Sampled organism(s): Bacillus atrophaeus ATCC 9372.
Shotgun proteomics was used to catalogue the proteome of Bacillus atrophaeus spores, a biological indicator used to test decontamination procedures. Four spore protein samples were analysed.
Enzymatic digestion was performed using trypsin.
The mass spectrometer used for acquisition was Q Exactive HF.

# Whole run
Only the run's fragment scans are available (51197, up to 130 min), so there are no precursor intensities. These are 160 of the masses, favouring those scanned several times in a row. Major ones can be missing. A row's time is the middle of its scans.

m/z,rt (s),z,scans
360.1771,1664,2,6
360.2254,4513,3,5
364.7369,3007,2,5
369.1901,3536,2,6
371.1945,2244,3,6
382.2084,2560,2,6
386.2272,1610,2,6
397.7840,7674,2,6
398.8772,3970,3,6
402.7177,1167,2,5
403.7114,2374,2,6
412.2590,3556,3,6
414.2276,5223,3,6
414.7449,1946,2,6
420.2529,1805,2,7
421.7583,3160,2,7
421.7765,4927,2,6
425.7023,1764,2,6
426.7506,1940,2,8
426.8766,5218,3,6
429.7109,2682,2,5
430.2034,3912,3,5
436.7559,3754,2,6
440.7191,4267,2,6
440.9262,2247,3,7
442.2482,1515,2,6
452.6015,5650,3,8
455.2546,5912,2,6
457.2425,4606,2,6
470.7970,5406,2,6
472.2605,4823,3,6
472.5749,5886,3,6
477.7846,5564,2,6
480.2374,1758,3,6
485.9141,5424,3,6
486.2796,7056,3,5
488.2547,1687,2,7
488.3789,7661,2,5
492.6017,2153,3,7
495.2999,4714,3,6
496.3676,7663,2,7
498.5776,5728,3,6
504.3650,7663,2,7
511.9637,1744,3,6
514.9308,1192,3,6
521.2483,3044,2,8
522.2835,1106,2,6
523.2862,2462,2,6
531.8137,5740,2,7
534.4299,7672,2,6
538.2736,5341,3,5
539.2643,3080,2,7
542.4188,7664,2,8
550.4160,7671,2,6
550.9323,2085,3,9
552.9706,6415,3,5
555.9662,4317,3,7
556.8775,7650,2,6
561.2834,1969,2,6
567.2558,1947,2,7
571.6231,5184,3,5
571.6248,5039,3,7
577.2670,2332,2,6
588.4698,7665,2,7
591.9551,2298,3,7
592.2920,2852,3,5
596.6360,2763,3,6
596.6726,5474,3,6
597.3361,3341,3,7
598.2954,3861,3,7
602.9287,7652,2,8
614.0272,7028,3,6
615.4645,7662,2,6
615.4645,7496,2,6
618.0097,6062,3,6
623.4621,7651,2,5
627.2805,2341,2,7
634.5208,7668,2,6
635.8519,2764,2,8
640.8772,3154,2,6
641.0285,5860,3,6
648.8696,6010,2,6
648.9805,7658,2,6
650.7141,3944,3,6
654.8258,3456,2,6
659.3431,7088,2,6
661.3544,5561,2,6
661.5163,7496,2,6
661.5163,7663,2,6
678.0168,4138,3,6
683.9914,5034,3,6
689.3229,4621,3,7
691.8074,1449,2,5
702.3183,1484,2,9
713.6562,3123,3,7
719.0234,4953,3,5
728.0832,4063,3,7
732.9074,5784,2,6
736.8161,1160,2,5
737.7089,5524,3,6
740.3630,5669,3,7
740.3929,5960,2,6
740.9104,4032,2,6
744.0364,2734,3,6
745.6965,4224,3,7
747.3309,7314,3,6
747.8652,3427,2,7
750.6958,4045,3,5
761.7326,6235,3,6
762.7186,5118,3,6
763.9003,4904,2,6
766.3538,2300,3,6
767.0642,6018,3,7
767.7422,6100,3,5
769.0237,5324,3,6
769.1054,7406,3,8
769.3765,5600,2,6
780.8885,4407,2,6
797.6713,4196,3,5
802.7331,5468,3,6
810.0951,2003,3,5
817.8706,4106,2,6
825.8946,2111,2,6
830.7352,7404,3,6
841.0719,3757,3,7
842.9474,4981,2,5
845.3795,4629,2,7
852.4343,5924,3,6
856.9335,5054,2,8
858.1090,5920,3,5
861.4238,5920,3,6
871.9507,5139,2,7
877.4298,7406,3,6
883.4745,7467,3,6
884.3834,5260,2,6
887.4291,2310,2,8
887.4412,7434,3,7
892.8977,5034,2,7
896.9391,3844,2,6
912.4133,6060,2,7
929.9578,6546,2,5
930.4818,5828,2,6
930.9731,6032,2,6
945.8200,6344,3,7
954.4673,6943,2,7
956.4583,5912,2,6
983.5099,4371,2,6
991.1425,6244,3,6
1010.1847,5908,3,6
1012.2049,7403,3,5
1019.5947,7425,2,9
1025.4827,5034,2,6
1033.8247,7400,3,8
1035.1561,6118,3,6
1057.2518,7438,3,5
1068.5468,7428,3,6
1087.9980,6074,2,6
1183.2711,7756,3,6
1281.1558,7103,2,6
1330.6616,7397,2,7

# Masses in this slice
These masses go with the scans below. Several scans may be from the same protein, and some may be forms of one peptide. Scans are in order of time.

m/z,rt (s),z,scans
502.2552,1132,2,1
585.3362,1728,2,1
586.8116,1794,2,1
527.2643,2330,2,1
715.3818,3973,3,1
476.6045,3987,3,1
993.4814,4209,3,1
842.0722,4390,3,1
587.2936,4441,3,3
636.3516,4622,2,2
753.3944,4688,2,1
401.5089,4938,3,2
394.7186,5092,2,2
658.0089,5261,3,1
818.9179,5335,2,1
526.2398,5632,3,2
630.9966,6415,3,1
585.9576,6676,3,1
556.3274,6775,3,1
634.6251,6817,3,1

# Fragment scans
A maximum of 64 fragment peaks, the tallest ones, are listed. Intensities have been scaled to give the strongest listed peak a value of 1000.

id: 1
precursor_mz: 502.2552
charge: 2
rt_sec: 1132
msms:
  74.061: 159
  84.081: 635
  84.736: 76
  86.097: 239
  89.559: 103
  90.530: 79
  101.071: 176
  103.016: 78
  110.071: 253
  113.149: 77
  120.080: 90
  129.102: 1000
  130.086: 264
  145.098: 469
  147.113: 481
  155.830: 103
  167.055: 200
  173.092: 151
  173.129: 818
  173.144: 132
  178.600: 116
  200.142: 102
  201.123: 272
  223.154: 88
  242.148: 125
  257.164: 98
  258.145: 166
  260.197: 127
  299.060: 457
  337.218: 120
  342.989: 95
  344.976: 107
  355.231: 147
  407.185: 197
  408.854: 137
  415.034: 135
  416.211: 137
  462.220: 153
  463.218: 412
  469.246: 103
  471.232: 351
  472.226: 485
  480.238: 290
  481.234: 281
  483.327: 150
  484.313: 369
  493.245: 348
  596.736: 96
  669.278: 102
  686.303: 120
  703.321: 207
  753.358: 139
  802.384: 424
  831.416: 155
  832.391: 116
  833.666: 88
Plausible peptides:
#1 KEVQENEK, outside chance, 20%
#2 TVFGEHANK with an M+1 precursor, outside chance, 10%
#3 something unlisted, favoured, 70%
More than one peptide fits the precursor and some of the fragments.
From: Spore formation membrane associated protein (BATR1942_09130, A0ABM5LYH9), if the peptide is right
Ions assigned, taking the likeliest candidate:
* 147.113 = y1
* 258.145 = b2
* 129.102 = y1-H2O
* 130.086 = y1-NH3
* 493.245 = parent-H2O++
* 84.081 = immonium K-NH3
* 101.071 = immonium Q

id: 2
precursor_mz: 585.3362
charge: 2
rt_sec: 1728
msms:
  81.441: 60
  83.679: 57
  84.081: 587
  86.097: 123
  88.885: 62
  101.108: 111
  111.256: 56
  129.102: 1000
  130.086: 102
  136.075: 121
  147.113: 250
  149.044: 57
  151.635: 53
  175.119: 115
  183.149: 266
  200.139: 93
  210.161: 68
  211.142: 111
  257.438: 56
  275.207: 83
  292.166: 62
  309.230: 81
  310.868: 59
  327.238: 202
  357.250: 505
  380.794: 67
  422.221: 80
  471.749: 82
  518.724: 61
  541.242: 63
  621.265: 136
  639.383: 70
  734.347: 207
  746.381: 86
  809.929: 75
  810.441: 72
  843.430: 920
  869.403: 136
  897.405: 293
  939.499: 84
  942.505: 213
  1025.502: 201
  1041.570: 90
Plausible peptides:
#1 KVVPSIQQDR, secure, 99%
From: Histidine ammonia-lyase (hutH, A0ABM5M2N5)
Ions assigned:
* 175.119 = y1
* 746.381 = y6
* 843.430 = y7
* 422.221 = y7++
* 942.505 = y8
* 471.749 = y8++
* 1041.570 = y9
* 327.238 = b3
* 210.161 = b2-H2O
* 211.142 = b2-NH3
* 309.230 = b3-H2O
* 101.108 = a1
* 84.081 = immonium K-NH3
* 86.097 = immonium L/I

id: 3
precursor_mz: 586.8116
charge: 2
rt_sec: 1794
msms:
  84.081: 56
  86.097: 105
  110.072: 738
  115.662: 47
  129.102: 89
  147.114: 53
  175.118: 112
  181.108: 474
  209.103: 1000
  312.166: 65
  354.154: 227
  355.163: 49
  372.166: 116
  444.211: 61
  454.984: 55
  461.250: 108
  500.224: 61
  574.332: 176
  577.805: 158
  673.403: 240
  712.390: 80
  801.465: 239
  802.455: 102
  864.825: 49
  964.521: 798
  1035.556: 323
Plausible peptides:
#1 HAYQVIANTR, secure, 99%
From: Histidine ammonia-lyase (hutH, A0ABM5M2N5)
Ions assigned:
* 175.118 = y1
* 461.250 = y4
* 574.332 = y5
* 673.403 = y6
* 801.465 = y7
* 964.521 = y8
* 1035.556 = y9
* 209.103 = b2
* 372.166 = b3
* 500.224 = b4
* 712.390 = b6
* 354.154 = b3-H2O
* 181.108 = a2
* 577.805 = parent-H2O++
* 86.097 = immonium L/I
* 110.072 = immonium H

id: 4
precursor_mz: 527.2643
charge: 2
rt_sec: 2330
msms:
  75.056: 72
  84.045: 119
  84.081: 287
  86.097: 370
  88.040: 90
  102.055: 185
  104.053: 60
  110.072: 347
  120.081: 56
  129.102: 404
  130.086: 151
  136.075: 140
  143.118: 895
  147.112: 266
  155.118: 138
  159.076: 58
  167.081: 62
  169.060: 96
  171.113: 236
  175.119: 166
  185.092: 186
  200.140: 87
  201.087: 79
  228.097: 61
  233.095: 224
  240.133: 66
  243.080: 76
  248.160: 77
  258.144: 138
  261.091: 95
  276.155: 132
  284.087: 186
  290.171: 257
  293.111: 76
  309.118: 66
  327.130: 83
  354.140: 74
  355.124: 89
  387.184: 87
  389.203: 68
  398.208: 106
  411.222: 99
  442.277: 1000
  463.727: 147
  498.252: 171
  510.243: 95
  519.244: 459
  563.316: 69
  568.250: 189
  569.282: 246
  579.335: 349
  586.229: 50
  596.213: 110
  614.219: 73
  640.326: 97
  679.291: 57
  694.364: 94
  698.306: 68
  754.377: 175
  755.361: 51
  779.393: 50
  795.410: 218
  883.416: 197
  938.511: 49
Plausible peptides:
#1 GIENAASYTK, secure, 99%
From: Histidine ammonia-lyase (hutH, A0ABM5M2N5)
Ions assigned:
* 147.112 = y1
* 248.160 = y2
* 411.222 = y3
* 498.252 = y4
* 569.282 = y5
* 640.326 = y6
* 754.377 = y7
* 883.416 = y8
* 171.113 = b2
* 129.102 = y1-H2O
* 130.086 = y1-NH3
* 143.118 = a2
* 84.045 = immonium E-H2O
* 84.081 = immonium K-NH3
* 86.097 = immonium L/I
* 102.055 = immonium E
* 136.075 = immonium Y

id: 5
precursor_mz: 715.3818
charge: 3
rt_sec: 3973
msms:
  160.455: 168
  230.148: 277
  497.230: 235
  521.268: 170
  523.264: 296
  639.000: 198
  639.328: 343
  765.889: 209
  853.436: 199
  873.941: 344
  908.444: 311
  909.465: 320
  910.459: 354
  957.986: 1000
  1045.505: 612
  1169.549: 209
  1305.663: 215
Plausible peptides:
#1 TKPAAEQLFIHQNTLNYR, probable, 90%
From: Transcriptional regulator (BATR1942_20260, A0ABM5M449)
Ions assigned:
* 908.444 = y7
* 1045.505 = y8
* 523.264 = y8++
* 1305.663 = y10
* 873.941 = y14++
* 909.465 = y15++
* 957.986 = y16++
* 230.148 = b2
* 497.230 = internal PAAEQ

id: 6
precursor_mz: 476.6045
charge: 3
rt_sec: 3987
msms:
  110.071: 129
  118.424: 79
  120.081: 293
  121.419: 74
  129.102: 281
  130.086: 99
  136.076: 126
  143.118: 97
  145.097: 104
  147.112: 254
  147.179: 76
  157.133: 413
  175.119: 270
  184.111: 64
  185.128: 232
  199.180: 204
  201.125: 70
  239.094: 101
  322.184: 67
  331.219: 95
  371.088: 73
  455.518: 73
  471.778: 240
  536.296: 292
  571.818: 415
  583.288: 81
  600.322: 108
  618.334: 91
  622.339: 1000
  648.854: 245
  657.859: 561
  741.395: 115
Plausible peptides:
#1 IATAELANIAERR, secure, 99%
From: Histidine ammonia-lyase (hutH, A0ABM5M2N5)
Ions assigned:
* 175.119 = y1
* 331.219 = y2
* 471.778 = y8++
* 536.296 = y9++
* 571.818 = y10++
* 622.339 = y11++
* 657.859 = y12++
* 185.128 = b2
* 741.395 = y6-NH3
* 648.854 = y12-H2O++
* 618.334 = b12-H2O++
* 157.133 = a2

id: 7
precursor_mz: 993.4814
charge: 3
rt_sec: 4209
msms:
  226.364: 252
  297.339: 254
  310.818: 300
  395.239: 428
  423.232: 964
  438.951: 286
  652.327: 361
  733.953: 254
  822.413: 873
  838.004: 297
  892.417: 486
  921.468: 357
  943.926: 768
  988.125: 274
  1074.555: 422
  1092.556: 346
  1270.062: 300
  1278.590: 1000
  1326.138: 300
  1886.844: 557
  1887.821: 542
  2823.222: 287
Plausible peptides:
#1 TLAHPASVDSIPSSANQEDHVSMGTIASR, uncertain, 60%
#2 something unlisted, uncertain, 40%
From: Histidine ammonia-lyase (hutH, A0ABM5M2N5), if the peptide is right
Ions assigned:
* 921.468 = y9
* 1886.844 = y18
* 943.926 = y18++
* 1278.590 = y25++
* 423.232 = b4
* 1092.556 = b11
* 1074.555 = b11-H2O
* 395.239 = a4

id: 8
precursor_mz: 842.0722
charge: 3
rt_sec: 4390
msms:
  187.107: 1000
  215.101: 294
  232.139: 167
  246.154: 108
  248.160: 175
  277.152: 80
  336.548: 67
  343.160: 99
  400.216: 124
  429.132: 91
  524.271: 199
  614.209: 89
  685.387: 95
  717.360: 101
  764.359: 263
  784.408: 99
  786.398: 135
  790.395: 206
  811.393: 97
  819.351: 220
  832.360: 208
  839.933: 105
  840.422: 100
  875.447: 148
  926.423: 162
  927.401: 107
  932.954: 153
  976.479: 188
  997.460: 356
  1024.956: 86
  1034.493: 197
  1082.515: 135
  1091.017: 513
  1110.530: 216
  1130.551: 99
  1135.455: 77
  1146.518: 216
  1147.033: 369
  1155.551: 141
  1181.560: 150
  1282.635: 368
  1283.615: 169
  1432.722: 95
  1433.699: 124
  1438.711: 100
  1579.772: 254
Plausible peptides: unidentified
Seems to contain ions of: DKGVTAIAYETVSDGR/2 at m/z 841.42, with y2 232.139, b4 400.216, b7 685.387, y8 926.423, y9 997.460, y12 1282.635, y14 1438.711

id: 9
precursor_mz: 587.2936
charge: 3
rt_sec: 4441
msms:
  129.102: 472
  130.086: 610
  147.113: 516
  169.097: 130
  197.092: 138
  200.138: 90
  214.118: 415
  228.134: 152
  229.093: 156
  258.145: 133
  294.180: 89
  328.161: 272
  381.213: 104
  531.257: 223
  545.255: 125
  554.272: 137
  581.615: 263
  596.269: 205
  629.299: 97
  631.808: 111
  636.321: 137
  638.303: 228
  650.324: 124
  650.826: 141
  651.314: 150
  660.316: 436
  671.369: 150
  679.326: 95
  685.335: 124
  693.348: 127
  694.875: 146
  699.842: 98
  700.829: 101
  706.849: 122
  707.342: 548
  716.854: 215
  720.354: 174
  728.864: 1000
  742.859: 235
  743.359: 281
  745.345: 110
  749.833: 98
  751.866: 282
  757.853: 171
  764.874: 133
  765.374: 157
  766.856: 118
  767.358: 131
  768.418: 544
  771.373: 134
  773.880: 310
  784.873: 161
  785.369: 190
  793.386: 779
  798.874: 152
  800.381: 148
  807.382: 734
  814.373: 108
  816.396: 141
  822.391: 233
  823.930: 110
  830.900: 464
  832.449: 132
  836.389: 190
Plausible peptides: no reliable match

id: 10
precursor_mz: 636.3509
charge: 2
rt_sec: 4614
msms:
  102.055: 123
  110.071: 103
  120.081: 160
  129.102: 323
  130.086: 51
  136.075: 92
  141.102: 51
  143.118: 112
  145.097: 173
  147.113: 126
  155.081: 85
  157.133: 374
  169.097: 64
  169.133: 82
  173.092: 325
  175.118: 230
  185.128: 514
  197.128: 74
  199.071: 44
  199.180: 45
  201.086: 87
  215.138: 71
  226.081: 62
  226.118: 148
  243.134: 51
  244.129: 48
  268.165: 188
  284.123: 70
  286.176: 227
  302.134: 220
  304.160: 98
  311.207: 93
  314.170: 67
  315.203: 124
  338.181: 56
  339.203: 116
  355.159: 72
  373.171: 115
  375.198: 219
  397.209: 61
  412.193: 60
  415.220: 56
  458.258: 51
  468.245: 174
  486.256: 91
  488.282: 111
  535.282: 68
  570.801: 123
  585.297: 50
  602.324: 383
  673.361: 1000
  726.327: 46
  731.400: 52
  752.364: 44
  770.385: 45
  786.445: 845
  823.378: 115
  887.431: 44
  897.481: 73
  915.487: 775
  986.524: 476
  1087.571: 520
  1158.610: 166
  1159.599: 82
Plausible peptides:
#1 IATAELANIAER, secure, 99%
From: Histidine ammonia-lyase (hutH, A0ABM5M2N5)
Ions assigned:
* 175.118 = y1
* 304.160 = y2
* 375.198 = y3
* 488.282 = y4
* 602.324 = y5
* 673.361 = y6
* 786.445 = y7
* 915.487 = y8
* 986.524 = y9
* 1087.571 = y10
* 1158.610 = y11
* 185.128 = b2
* 286.176 = b3
* 486.256 = b5
* 585.297 = y5-NH3
* 897.481 = y8-H2O
* 535.282 = y10-H2O++
* 570.801 = y11-H2O++
* 268.165 = b3-H2O
* 339.203 = b4-H2O
* 468.245 = b5-H2O
* 157.133 = a2
* 458.258 = a5
* 145.097 = internal AT-CO
* 155.081 = internal AT-H2O
* 173.092 = internal AT
* 201.086 = internal AE
* 215.138 = internal EL-CO
* 226.118 = internal ATA-H2O
* 243.134 = internal EL
* 244.129 = internal ATA
* 284.123 = internal TAE-H2O
* 302.134 = internal TAE
* 314.170 = internal AEL
* 373.171 = internal ATAE
* 415.220 = internal TAEL
* 102.055 = immonium E

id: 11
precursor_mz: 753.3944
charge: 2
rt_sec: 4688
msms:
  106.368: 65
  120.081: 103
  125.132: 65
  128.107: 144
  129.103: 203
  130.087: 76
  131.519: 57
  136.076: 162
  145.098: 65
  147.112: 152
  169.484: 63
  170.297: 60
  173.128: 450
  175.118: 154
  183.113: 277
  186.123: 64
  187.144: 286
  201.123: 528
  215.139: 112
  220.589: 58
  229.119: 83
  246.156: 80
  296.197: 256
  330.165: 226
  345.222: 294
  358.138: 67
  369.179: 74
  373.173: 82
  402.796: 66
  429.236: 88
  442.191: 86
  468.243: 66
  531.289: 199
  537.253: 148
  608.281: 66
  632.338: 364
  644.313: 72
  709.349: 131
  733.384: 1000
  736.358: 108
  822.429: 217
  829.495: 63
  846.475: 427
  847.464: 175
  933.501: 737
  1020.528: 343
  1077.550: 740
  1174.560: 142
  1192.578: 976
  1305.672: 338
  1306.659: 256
Plausible peptides:
#1 VTLDGSSLTTADVAR, secure, 99%
From: Histidine ammonia-lyase (hutH, A0ABM5M2N5)
Ions assigned:
* 175.118 = y1
* 246.156 = y2
* 345.222 = y3
* 531.289 = y5
* 632.338 = y6
* 733.384 = y7
* 846.475 = y8
* 933.501 = y9
* 1020.528 = y10
* 1077.550 = y11
* 1192.578 = y12
* 1305.672 = y13
* 201.123 = b2
* 429.236 = b4
* 1174.560 = y12-H2O
* 183.113 = b2-H2O
* 296.197 = b3-H2O
* 468.243 = b5-H2O
* 173.128 = a2
* 187.144 = internal TL-CO
* 215.139 = internal TL
* 229.119 = internal LD
* 330.165 = internal TLD
* 373.173 = internal LDGS

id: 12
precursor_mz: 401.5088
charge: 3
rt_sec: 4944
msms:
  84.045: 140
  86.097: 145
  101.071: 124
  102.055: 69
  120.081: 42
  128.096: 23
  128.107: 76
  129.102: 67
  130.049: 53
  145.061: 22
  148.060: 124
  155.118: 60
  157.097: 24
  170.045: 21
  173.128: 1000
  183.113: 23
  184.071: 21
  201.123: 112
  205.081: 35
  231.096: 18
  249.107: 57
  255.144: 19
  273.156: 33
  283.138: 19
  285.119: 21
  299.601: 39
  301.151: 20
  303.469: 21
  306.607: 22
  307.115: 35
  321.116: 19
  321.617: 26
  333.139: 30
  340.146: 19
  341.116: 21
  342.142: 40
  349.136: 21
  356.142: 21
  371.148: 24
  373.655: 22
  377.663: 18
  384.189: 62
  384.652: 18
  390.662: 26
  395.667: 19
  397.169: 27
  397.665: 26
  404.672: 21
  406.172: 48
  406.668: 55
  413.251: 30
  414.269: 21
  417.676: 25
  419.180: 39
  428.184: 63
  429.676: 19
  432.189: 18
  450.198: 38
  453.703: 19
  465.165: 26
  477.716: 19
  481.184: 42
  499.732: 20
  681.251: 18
Plausible peptides: no confident match

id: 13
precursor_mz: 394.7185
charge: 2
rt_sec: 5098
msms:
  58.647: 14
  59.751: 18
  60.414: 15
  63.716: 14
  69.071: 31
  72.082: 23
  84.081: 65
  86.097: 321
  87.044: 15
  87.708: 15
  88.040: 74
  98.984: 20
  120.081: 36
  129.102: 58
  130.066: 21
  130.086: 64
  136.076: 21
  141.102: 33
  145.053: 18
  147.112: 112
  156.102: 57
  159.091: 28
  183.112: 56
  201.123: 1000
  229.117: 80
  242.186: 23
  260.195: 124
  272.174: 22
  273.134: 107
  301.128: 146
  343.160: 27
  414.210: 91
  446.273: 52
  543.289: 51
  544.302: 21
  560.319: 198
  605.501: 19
Plausible peptides:
#1 EAAAWIK, probable, 95%
From: Glycosyltransferase (BATR1942_05830, A0ABM5LW64)
Ions assigned:
* 147.112 = y1
* 260.195 = y2
* 446.273 = y3
* 343.160 = b4
* 129.102 = y1-H2O
* 130.086 = y1-NH3
* 242.186 = y2-H2O
* 84.081 = immonium K-NH3
* 86.097 = immonium L/I
* 159.091 = immonium W

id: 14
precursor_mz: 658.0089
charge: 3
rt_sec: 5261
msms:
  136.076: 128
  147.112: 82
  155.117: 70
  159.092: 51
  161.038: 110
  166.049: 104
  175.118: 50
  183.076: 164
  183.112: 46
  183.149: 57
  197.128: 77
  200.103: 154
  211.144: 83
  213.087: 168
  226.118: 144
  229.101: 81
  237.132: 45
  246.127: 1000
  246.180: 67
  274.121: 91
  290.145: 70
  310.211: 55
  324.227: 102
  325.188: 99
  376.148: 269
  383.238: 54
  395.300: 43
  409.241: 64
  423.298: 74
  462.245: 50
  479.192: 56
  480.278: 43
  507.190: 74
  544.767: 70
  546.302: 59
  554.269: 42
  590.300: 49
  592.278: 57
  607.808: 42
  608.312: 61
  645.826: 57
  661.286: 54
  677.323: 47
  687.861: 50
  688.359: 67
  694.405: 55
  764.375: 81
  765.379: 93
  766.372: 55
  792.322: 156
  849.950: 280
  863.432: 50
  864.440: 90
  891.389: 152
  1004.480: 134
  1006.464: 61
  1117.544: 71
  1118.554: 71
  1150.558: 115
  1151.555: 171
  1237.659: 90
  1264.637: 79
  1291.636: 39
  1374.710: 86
Plausible peptides:
#1 C[+57.0215]IPQVHGATWQTLAYVK, secure, 99%
From: Histidine ammonia-lyase (hutH, A0ABM5M2N5)
Ions assigned:
* 147.112 = y1
* 246.180 = y2
* 409.241 = y3
* 480.278 = y4
* 694.405 = y6
* 1237.659 = y11
* 1374.710 = y12
* 687.861 = y12++
* 849.950 = y15++
* 274.121 = b2
* 863.432 = b8
* 1150.558 = b10
* 546.302 = y9-H2O++
* 246.127 = a2
* 325.188 = internal PQV
* 462.245 = internal PQVH
* 590.300 = internal PQVHGA
* 136.076 = immonium Y
* 159.092 = immonium W
* 688.359 = y12++ isotope

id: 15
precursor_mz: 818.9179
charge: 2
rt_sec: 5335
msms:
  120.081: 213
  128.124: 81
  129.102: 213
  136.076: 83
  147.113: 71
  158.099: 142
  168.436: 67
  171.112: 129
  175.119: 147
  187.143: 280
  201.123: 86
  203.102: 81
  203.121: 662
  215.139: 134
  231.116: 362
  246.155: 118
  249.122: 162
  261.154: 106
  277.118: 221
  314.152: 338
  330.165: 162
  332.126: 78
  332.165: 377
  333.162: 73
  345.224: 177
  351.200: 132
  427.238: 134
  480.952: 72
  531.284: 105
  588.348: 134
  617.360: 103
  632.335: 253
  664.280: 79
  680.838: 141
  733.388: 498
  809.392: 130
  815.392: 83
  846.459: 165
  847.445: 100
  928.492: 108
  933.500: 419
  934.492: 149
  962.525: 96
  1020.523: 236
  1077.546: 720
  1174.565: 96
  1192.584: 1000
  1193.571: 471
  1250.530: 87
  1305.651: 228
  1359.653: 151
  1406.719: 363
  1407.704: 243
Relative to scan 11, the neutral mass is about 131.05 Da heavier. The peaks in common include scan 11's y6, y7, y8, y9, y10, y11, y12 and y13. Shifted by that mass: scan 11's b2 to 332.165 (b3 here).
Plausible peptides:
#1 MVTLDGSSLTTADVAR, secure, 99%
From: Histidine ammonia-lyase (hutH, A0ABM5M2N5)
Ions assigned:
* 175.119 = y1
* 246.155 = y2
* 345.224 = y3
* 531.284 = y5
* 632.335 = y6
* 733.388 = y7
* 846.459 = y8
* 933.500 = y9
* 1020.523 = y10
* 1077.546 = y11
* 1192.584 = y12
* 1305.651 = y13
* 1406.719 = y14
* 231.116 = b2
* 332.165 = b3
* 1174.565 = y12-H2O
* 314.152 = b3-H2O
* 427.238 = b4-H2O
* 203.121 = a2
* 171.112 = internal VA
* 187.143 = internal TL-CO
* 201.123 = internal VT
* 203.102 = internal TT
* 215.139 = internal TL
* 330.165 = internal TLD

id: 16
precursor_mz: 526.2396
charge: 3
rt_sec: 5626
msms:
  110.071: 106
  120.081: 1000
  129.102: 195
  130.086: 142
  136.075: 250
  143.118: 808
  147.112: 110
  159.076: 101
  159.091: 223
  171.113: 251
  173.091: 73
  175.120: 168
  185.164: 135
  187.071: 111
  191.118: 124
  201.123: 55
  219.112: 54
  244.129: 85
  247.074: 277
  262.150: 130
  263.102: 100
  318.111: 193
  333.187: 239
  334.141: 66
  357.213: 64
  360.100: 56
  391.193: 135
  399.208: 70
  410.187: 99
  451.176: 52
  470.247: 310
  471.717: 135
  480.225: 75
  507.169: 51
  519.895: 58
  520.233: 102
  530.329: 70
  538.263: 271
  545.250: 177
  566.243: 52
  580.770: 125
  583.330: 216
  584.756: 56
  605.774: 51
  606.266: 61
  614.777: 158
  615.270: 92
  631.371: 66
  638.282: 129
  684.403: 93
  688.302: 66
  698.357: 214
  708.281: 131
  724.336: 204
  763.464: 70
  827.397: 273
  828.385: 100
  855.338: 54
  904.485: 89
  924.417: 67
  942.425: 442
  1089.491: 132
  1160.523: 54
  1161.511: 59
Plausible peptides:
#1 GIMDAFDEDIHSAR, secure, 99%
From: Histidine ammonia-lyase (hutH, A0ABM5M2N5)
Ions assigned:
* 175.120 = y1
* 333.187 = y3
* 470.247 = y4
* 583.330 = y5
* 698.357 = y6
* 827.397 = y7
* 942.425 = y8
* 471.717 = y8++
* 1089.491 = y9
* 545.250 = y9++
* 1160.523 = y10
* 580.770 = y10++
* 638.282 = y11++
* 171.113 = b2
* 924.417 = y8-H2O
* 143.118 = a2
* 520.233 = parent-H2O+++
* 159.076 = internal SA
* 187.071 = internal DA
* 191.118 = internal AF-CO
* 219.112 = internal AF
* 247.074 = internal MD
* 263.102 = internal FD
* 318.111 = internal MDA
* 334.141 = internal DAF
* 360.100 = internal DED
* 507.169 = internal FDED
* 110.071 = immonium H
* 120.081 = immonium F
Probable co-eluting peptide: KDEDGYFWFESR/3 at m/z 526.90, with b2 244.129, y2 262.150, y3 391.193, y4 538.263, b6 708.281, y5 724.336

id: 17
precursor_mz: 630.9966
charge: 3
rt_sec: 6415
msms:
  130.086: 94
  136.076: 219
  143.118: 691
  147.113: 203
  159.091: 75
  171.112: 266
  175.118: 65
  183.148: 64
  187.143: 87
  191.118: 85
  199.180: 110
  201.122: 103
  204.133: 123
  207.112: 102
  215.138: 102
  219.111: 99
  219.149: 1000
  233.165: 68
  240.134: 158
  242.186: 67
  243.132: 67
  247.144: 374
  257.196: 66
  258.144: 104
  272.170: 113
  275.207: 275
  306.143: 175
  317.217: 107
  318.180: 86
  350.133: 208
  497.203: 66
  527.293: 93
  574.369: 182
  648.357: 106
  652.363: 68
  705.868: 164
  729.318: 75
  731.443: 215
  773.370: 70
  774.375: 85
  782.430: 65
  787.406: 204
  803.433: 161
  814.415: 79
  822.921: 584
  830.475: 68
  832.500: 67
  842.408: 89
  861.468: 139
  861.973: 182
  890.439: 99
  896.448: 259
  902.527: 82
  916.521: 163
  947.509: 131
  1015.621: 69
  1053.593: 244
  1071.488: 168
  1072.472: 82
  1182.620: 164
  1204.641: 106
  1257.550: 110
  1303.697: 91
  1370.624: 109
Plausible peptides:
#1 VFAYDIEHLNDWLKK, secure, 99%
From: Histidine ammonia-lyase (hutH, A0ABM5M2N5)
Ions assigned:
* 147.113 = y1
* 275.207 = y2
* 574.369 = y4
* 803.433 = y6
* 916.521 = y7
* 527.293 = y8++
* 1182.620 = y9
* 648.357 = y10++
* 705.868 = y11++
* 787.406 = y12++
* 822.921 = y13++
* 896.448 = y14++
* 247.144 = b2
* 318.180 = b3
* 130.086 = y1-NH3
* 257.196 = y2-H2O
* 814.415 = y13-NH3++
* 219.149 = a2
* 191.118 = internal FA-CO
* 215.138 = internal IE-CO
* 219.111 = internal FA
* 242.186 = internal LK
* 243.132 = internal IE
* 350.133 = internal AYD
* 497.203 = internal FAYD
* 136.076 = immonium Y
* 159.091 = immonium W
Probable co-eluting peptide: GISAFIVEKDTPGFIIGK/3 at m/z 631.36, with b2 171.112, y2 204.133, b3 258.144, y3 317.217, y7 731.443, y9 947.509

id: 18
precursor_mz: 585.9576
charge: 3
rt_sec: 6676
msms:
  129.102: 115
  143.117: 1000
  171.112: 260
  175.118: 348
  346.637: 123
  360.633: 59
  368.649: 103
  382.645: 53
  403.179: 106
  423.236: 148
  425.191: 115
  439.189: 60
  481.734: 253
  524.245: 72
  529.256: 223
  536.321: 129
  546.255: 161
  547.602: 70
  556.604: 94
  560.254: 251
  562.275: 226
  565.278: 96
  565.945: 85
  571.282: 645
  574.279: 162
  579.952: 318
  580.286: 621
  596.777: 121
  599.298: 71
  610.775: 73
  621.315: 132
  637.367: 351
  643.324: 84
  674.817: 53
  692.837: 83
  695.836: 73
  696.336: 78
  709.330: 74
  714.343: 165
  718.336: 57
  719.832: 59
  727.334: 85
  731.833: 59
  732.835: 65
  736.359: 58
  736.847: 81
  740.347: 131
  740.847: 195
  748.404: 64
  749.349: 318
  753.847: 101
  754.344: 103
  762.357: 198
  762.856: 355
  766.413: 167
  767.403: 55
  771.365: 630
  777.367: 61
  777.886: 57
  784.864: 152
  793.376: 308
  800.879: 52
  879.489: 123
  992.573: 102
Plausible peptides: unknown

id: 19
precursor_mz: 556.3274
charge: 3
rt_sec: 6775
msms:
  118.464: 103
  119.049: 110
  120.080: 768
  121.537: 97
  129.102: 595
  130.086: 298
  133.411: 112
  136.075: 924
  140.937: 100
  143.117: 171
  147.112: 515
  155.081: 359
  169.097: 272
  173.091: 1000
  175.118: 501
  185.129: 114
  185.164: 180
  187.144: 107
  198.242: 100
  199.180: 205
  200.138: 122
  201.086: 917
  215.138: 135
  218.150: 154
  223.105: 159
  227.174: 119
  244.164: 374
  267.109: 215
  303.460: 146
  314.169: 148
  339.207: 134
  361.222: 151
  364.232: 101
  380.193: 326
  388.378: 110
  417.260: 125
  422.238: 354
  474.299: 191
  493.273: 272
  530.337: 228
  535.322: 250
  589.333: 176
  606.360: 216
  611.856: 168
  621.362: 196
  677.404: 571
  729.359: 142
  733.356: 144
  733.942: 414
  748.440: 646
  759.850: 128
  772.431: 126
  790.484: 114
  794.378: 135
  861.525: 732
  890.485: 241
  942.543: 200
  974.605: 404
Plausible peptides:
#1 AELIEHLLAFLNKR, secure, 99%
From: Histidine ammonia-lyase (hutH, A0ABM5M2N5)
Ions assigned:
* 175.118 = y1
* 417.260 = y3
* 530.337 = y4
* 677.404 = y5
* 339.207 = y5++
* 748.440 = y6
* 861.525 = y7
* 974.605 = y8
* 733.942 = y12++
* 201.086 = b2
* 314.169 = b3
* 611.856 = y10-H2O++
* 173.091 = a2
* 185.129 = internal LA
* 199.180 = internal LI-CO
* 227.174 = internal LI
* 267.109 = internal EH
* 364.232 = internal HLL
* 380.193 = internal IEH
* 493.273 = internal LIEH
* 120.080 = immonium F

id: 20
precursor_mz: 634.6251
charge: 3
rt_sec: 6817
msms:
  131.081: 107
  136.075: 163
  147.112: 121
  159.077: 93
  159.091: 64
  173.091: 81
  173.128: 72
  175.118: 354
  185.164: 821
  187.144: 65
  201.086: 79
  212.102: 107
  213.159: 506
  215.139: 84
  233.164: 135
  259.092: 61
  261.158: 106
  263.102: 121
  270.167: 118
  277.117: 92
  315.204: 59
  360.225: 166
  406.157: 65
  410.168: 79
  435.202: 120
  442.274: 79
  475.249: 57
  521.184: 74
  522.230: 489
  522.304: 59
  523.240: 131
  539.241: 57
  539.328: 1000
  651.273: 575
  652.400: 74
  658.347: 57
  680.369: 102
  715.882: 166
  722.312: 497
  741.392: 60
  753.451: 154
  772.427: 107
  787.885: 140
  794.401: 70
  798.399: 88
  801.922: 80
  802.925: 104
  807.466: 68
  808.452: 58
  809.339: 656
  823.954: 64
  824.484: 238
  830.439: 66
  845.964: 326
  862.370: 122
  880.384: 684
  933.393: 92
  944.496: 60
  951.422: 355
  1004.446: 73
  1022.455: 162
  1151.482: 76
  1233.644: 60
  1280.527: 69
Plausible peptides:
#1 VLFDFEEAAASAESMER, secure, 99%
From: Histidine ammonia-lyase (hutH, A0ABM5M2N5)
Ions assigned:
* 175.118 = y1
* 435.202 = y3
* 522.230 = y4
* 651.273 = y5
* 722.312 = y6
* 809.339 = y7
* 880.384 = y8
* 951.422 = y9
* 1022.455 = y10
* 1151.482 = y11
* 1280.527 = y12
* 213.159 = b2
* 360.225 = b3
* 475.249 = b4
* 862.370 = y8-H2O
* 933.393 = y9-H2O
* 1004.446 = y10-H2O
* 185.164 = a2
* 131.081 = internal AS-CO
* 159.077 = internal AS
* 173.091 = internal EA-CO
* 201.086 = internal EA
* 233.164 = internal LF-CO
* 259.092 = internal EE
* 261.158 = internal LF
* 263.102 = internal FD
* 277.117 = internal FE
* 406.157 = internal FEE
* 410.168 = internal FDF
* 521.184 = internal DFEE

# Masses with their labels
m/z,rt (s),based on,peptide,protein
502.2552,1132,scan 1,KEVQENEK (only a guess),"Spore formation membrane associated protein (A0ABM5LYH9), if the peptide is right"
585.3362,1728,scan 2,KVVPSIQQDR,hutH
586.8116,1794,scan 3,HAYQVIANTR,hutH
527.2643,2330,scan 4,GIENAASYTK,hutH
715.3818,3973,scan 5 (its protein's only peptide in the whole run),TKPAAEQLFIHQNTLNYR,Transcriptional regulator (A0ABM5M449) (rests on one peptide)
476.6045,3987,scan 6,IATAELANIAERR,hutH
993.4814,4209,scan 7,TLAHPASVDSIPSSANQEDHVSMGTIASR (uncertain),"hutH, if the peptide is right"
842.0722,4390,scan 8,no label,-
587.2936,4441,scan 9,no label,-
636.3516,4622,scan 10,IATAELANIAER,hutH
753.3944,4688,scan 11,VTLDGSSLTTADVAR,hutH
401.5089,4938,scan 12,no label,-
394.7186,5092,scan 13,EAAAWIK,Glycosyltransferase (A0ABM5LW64)
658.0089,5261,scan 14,C[+57.0215]IPQVHGATWQTLAYVK,hutH
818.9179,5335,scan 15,MVTLDGSSLTTADVAR,hutH
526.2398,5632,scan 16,GIMDAFDEDIHSAR,hutH
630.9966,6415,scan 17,VFAYDIEHLNDWLKK,hutH
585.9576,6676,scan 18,no label,-
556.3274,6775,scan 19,AELIEHLLAFLNKR,hutH
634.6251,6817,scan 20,VLFDFEEAAASAESMER,hutH

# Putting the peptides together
- Scans 2, 3, 4, 6, 10, 11, 14, 15, 16, 17, 19 and 20: 12 peptides of Histidine ammonia-lyase (hutH, A0ABM5M2N5). These scans cover residues 1-33, 115-128, 230-243, 281-297, 340-352, 423-432, 450-459 and 467-491 of its 506 residues. Scan 7 may belong here too.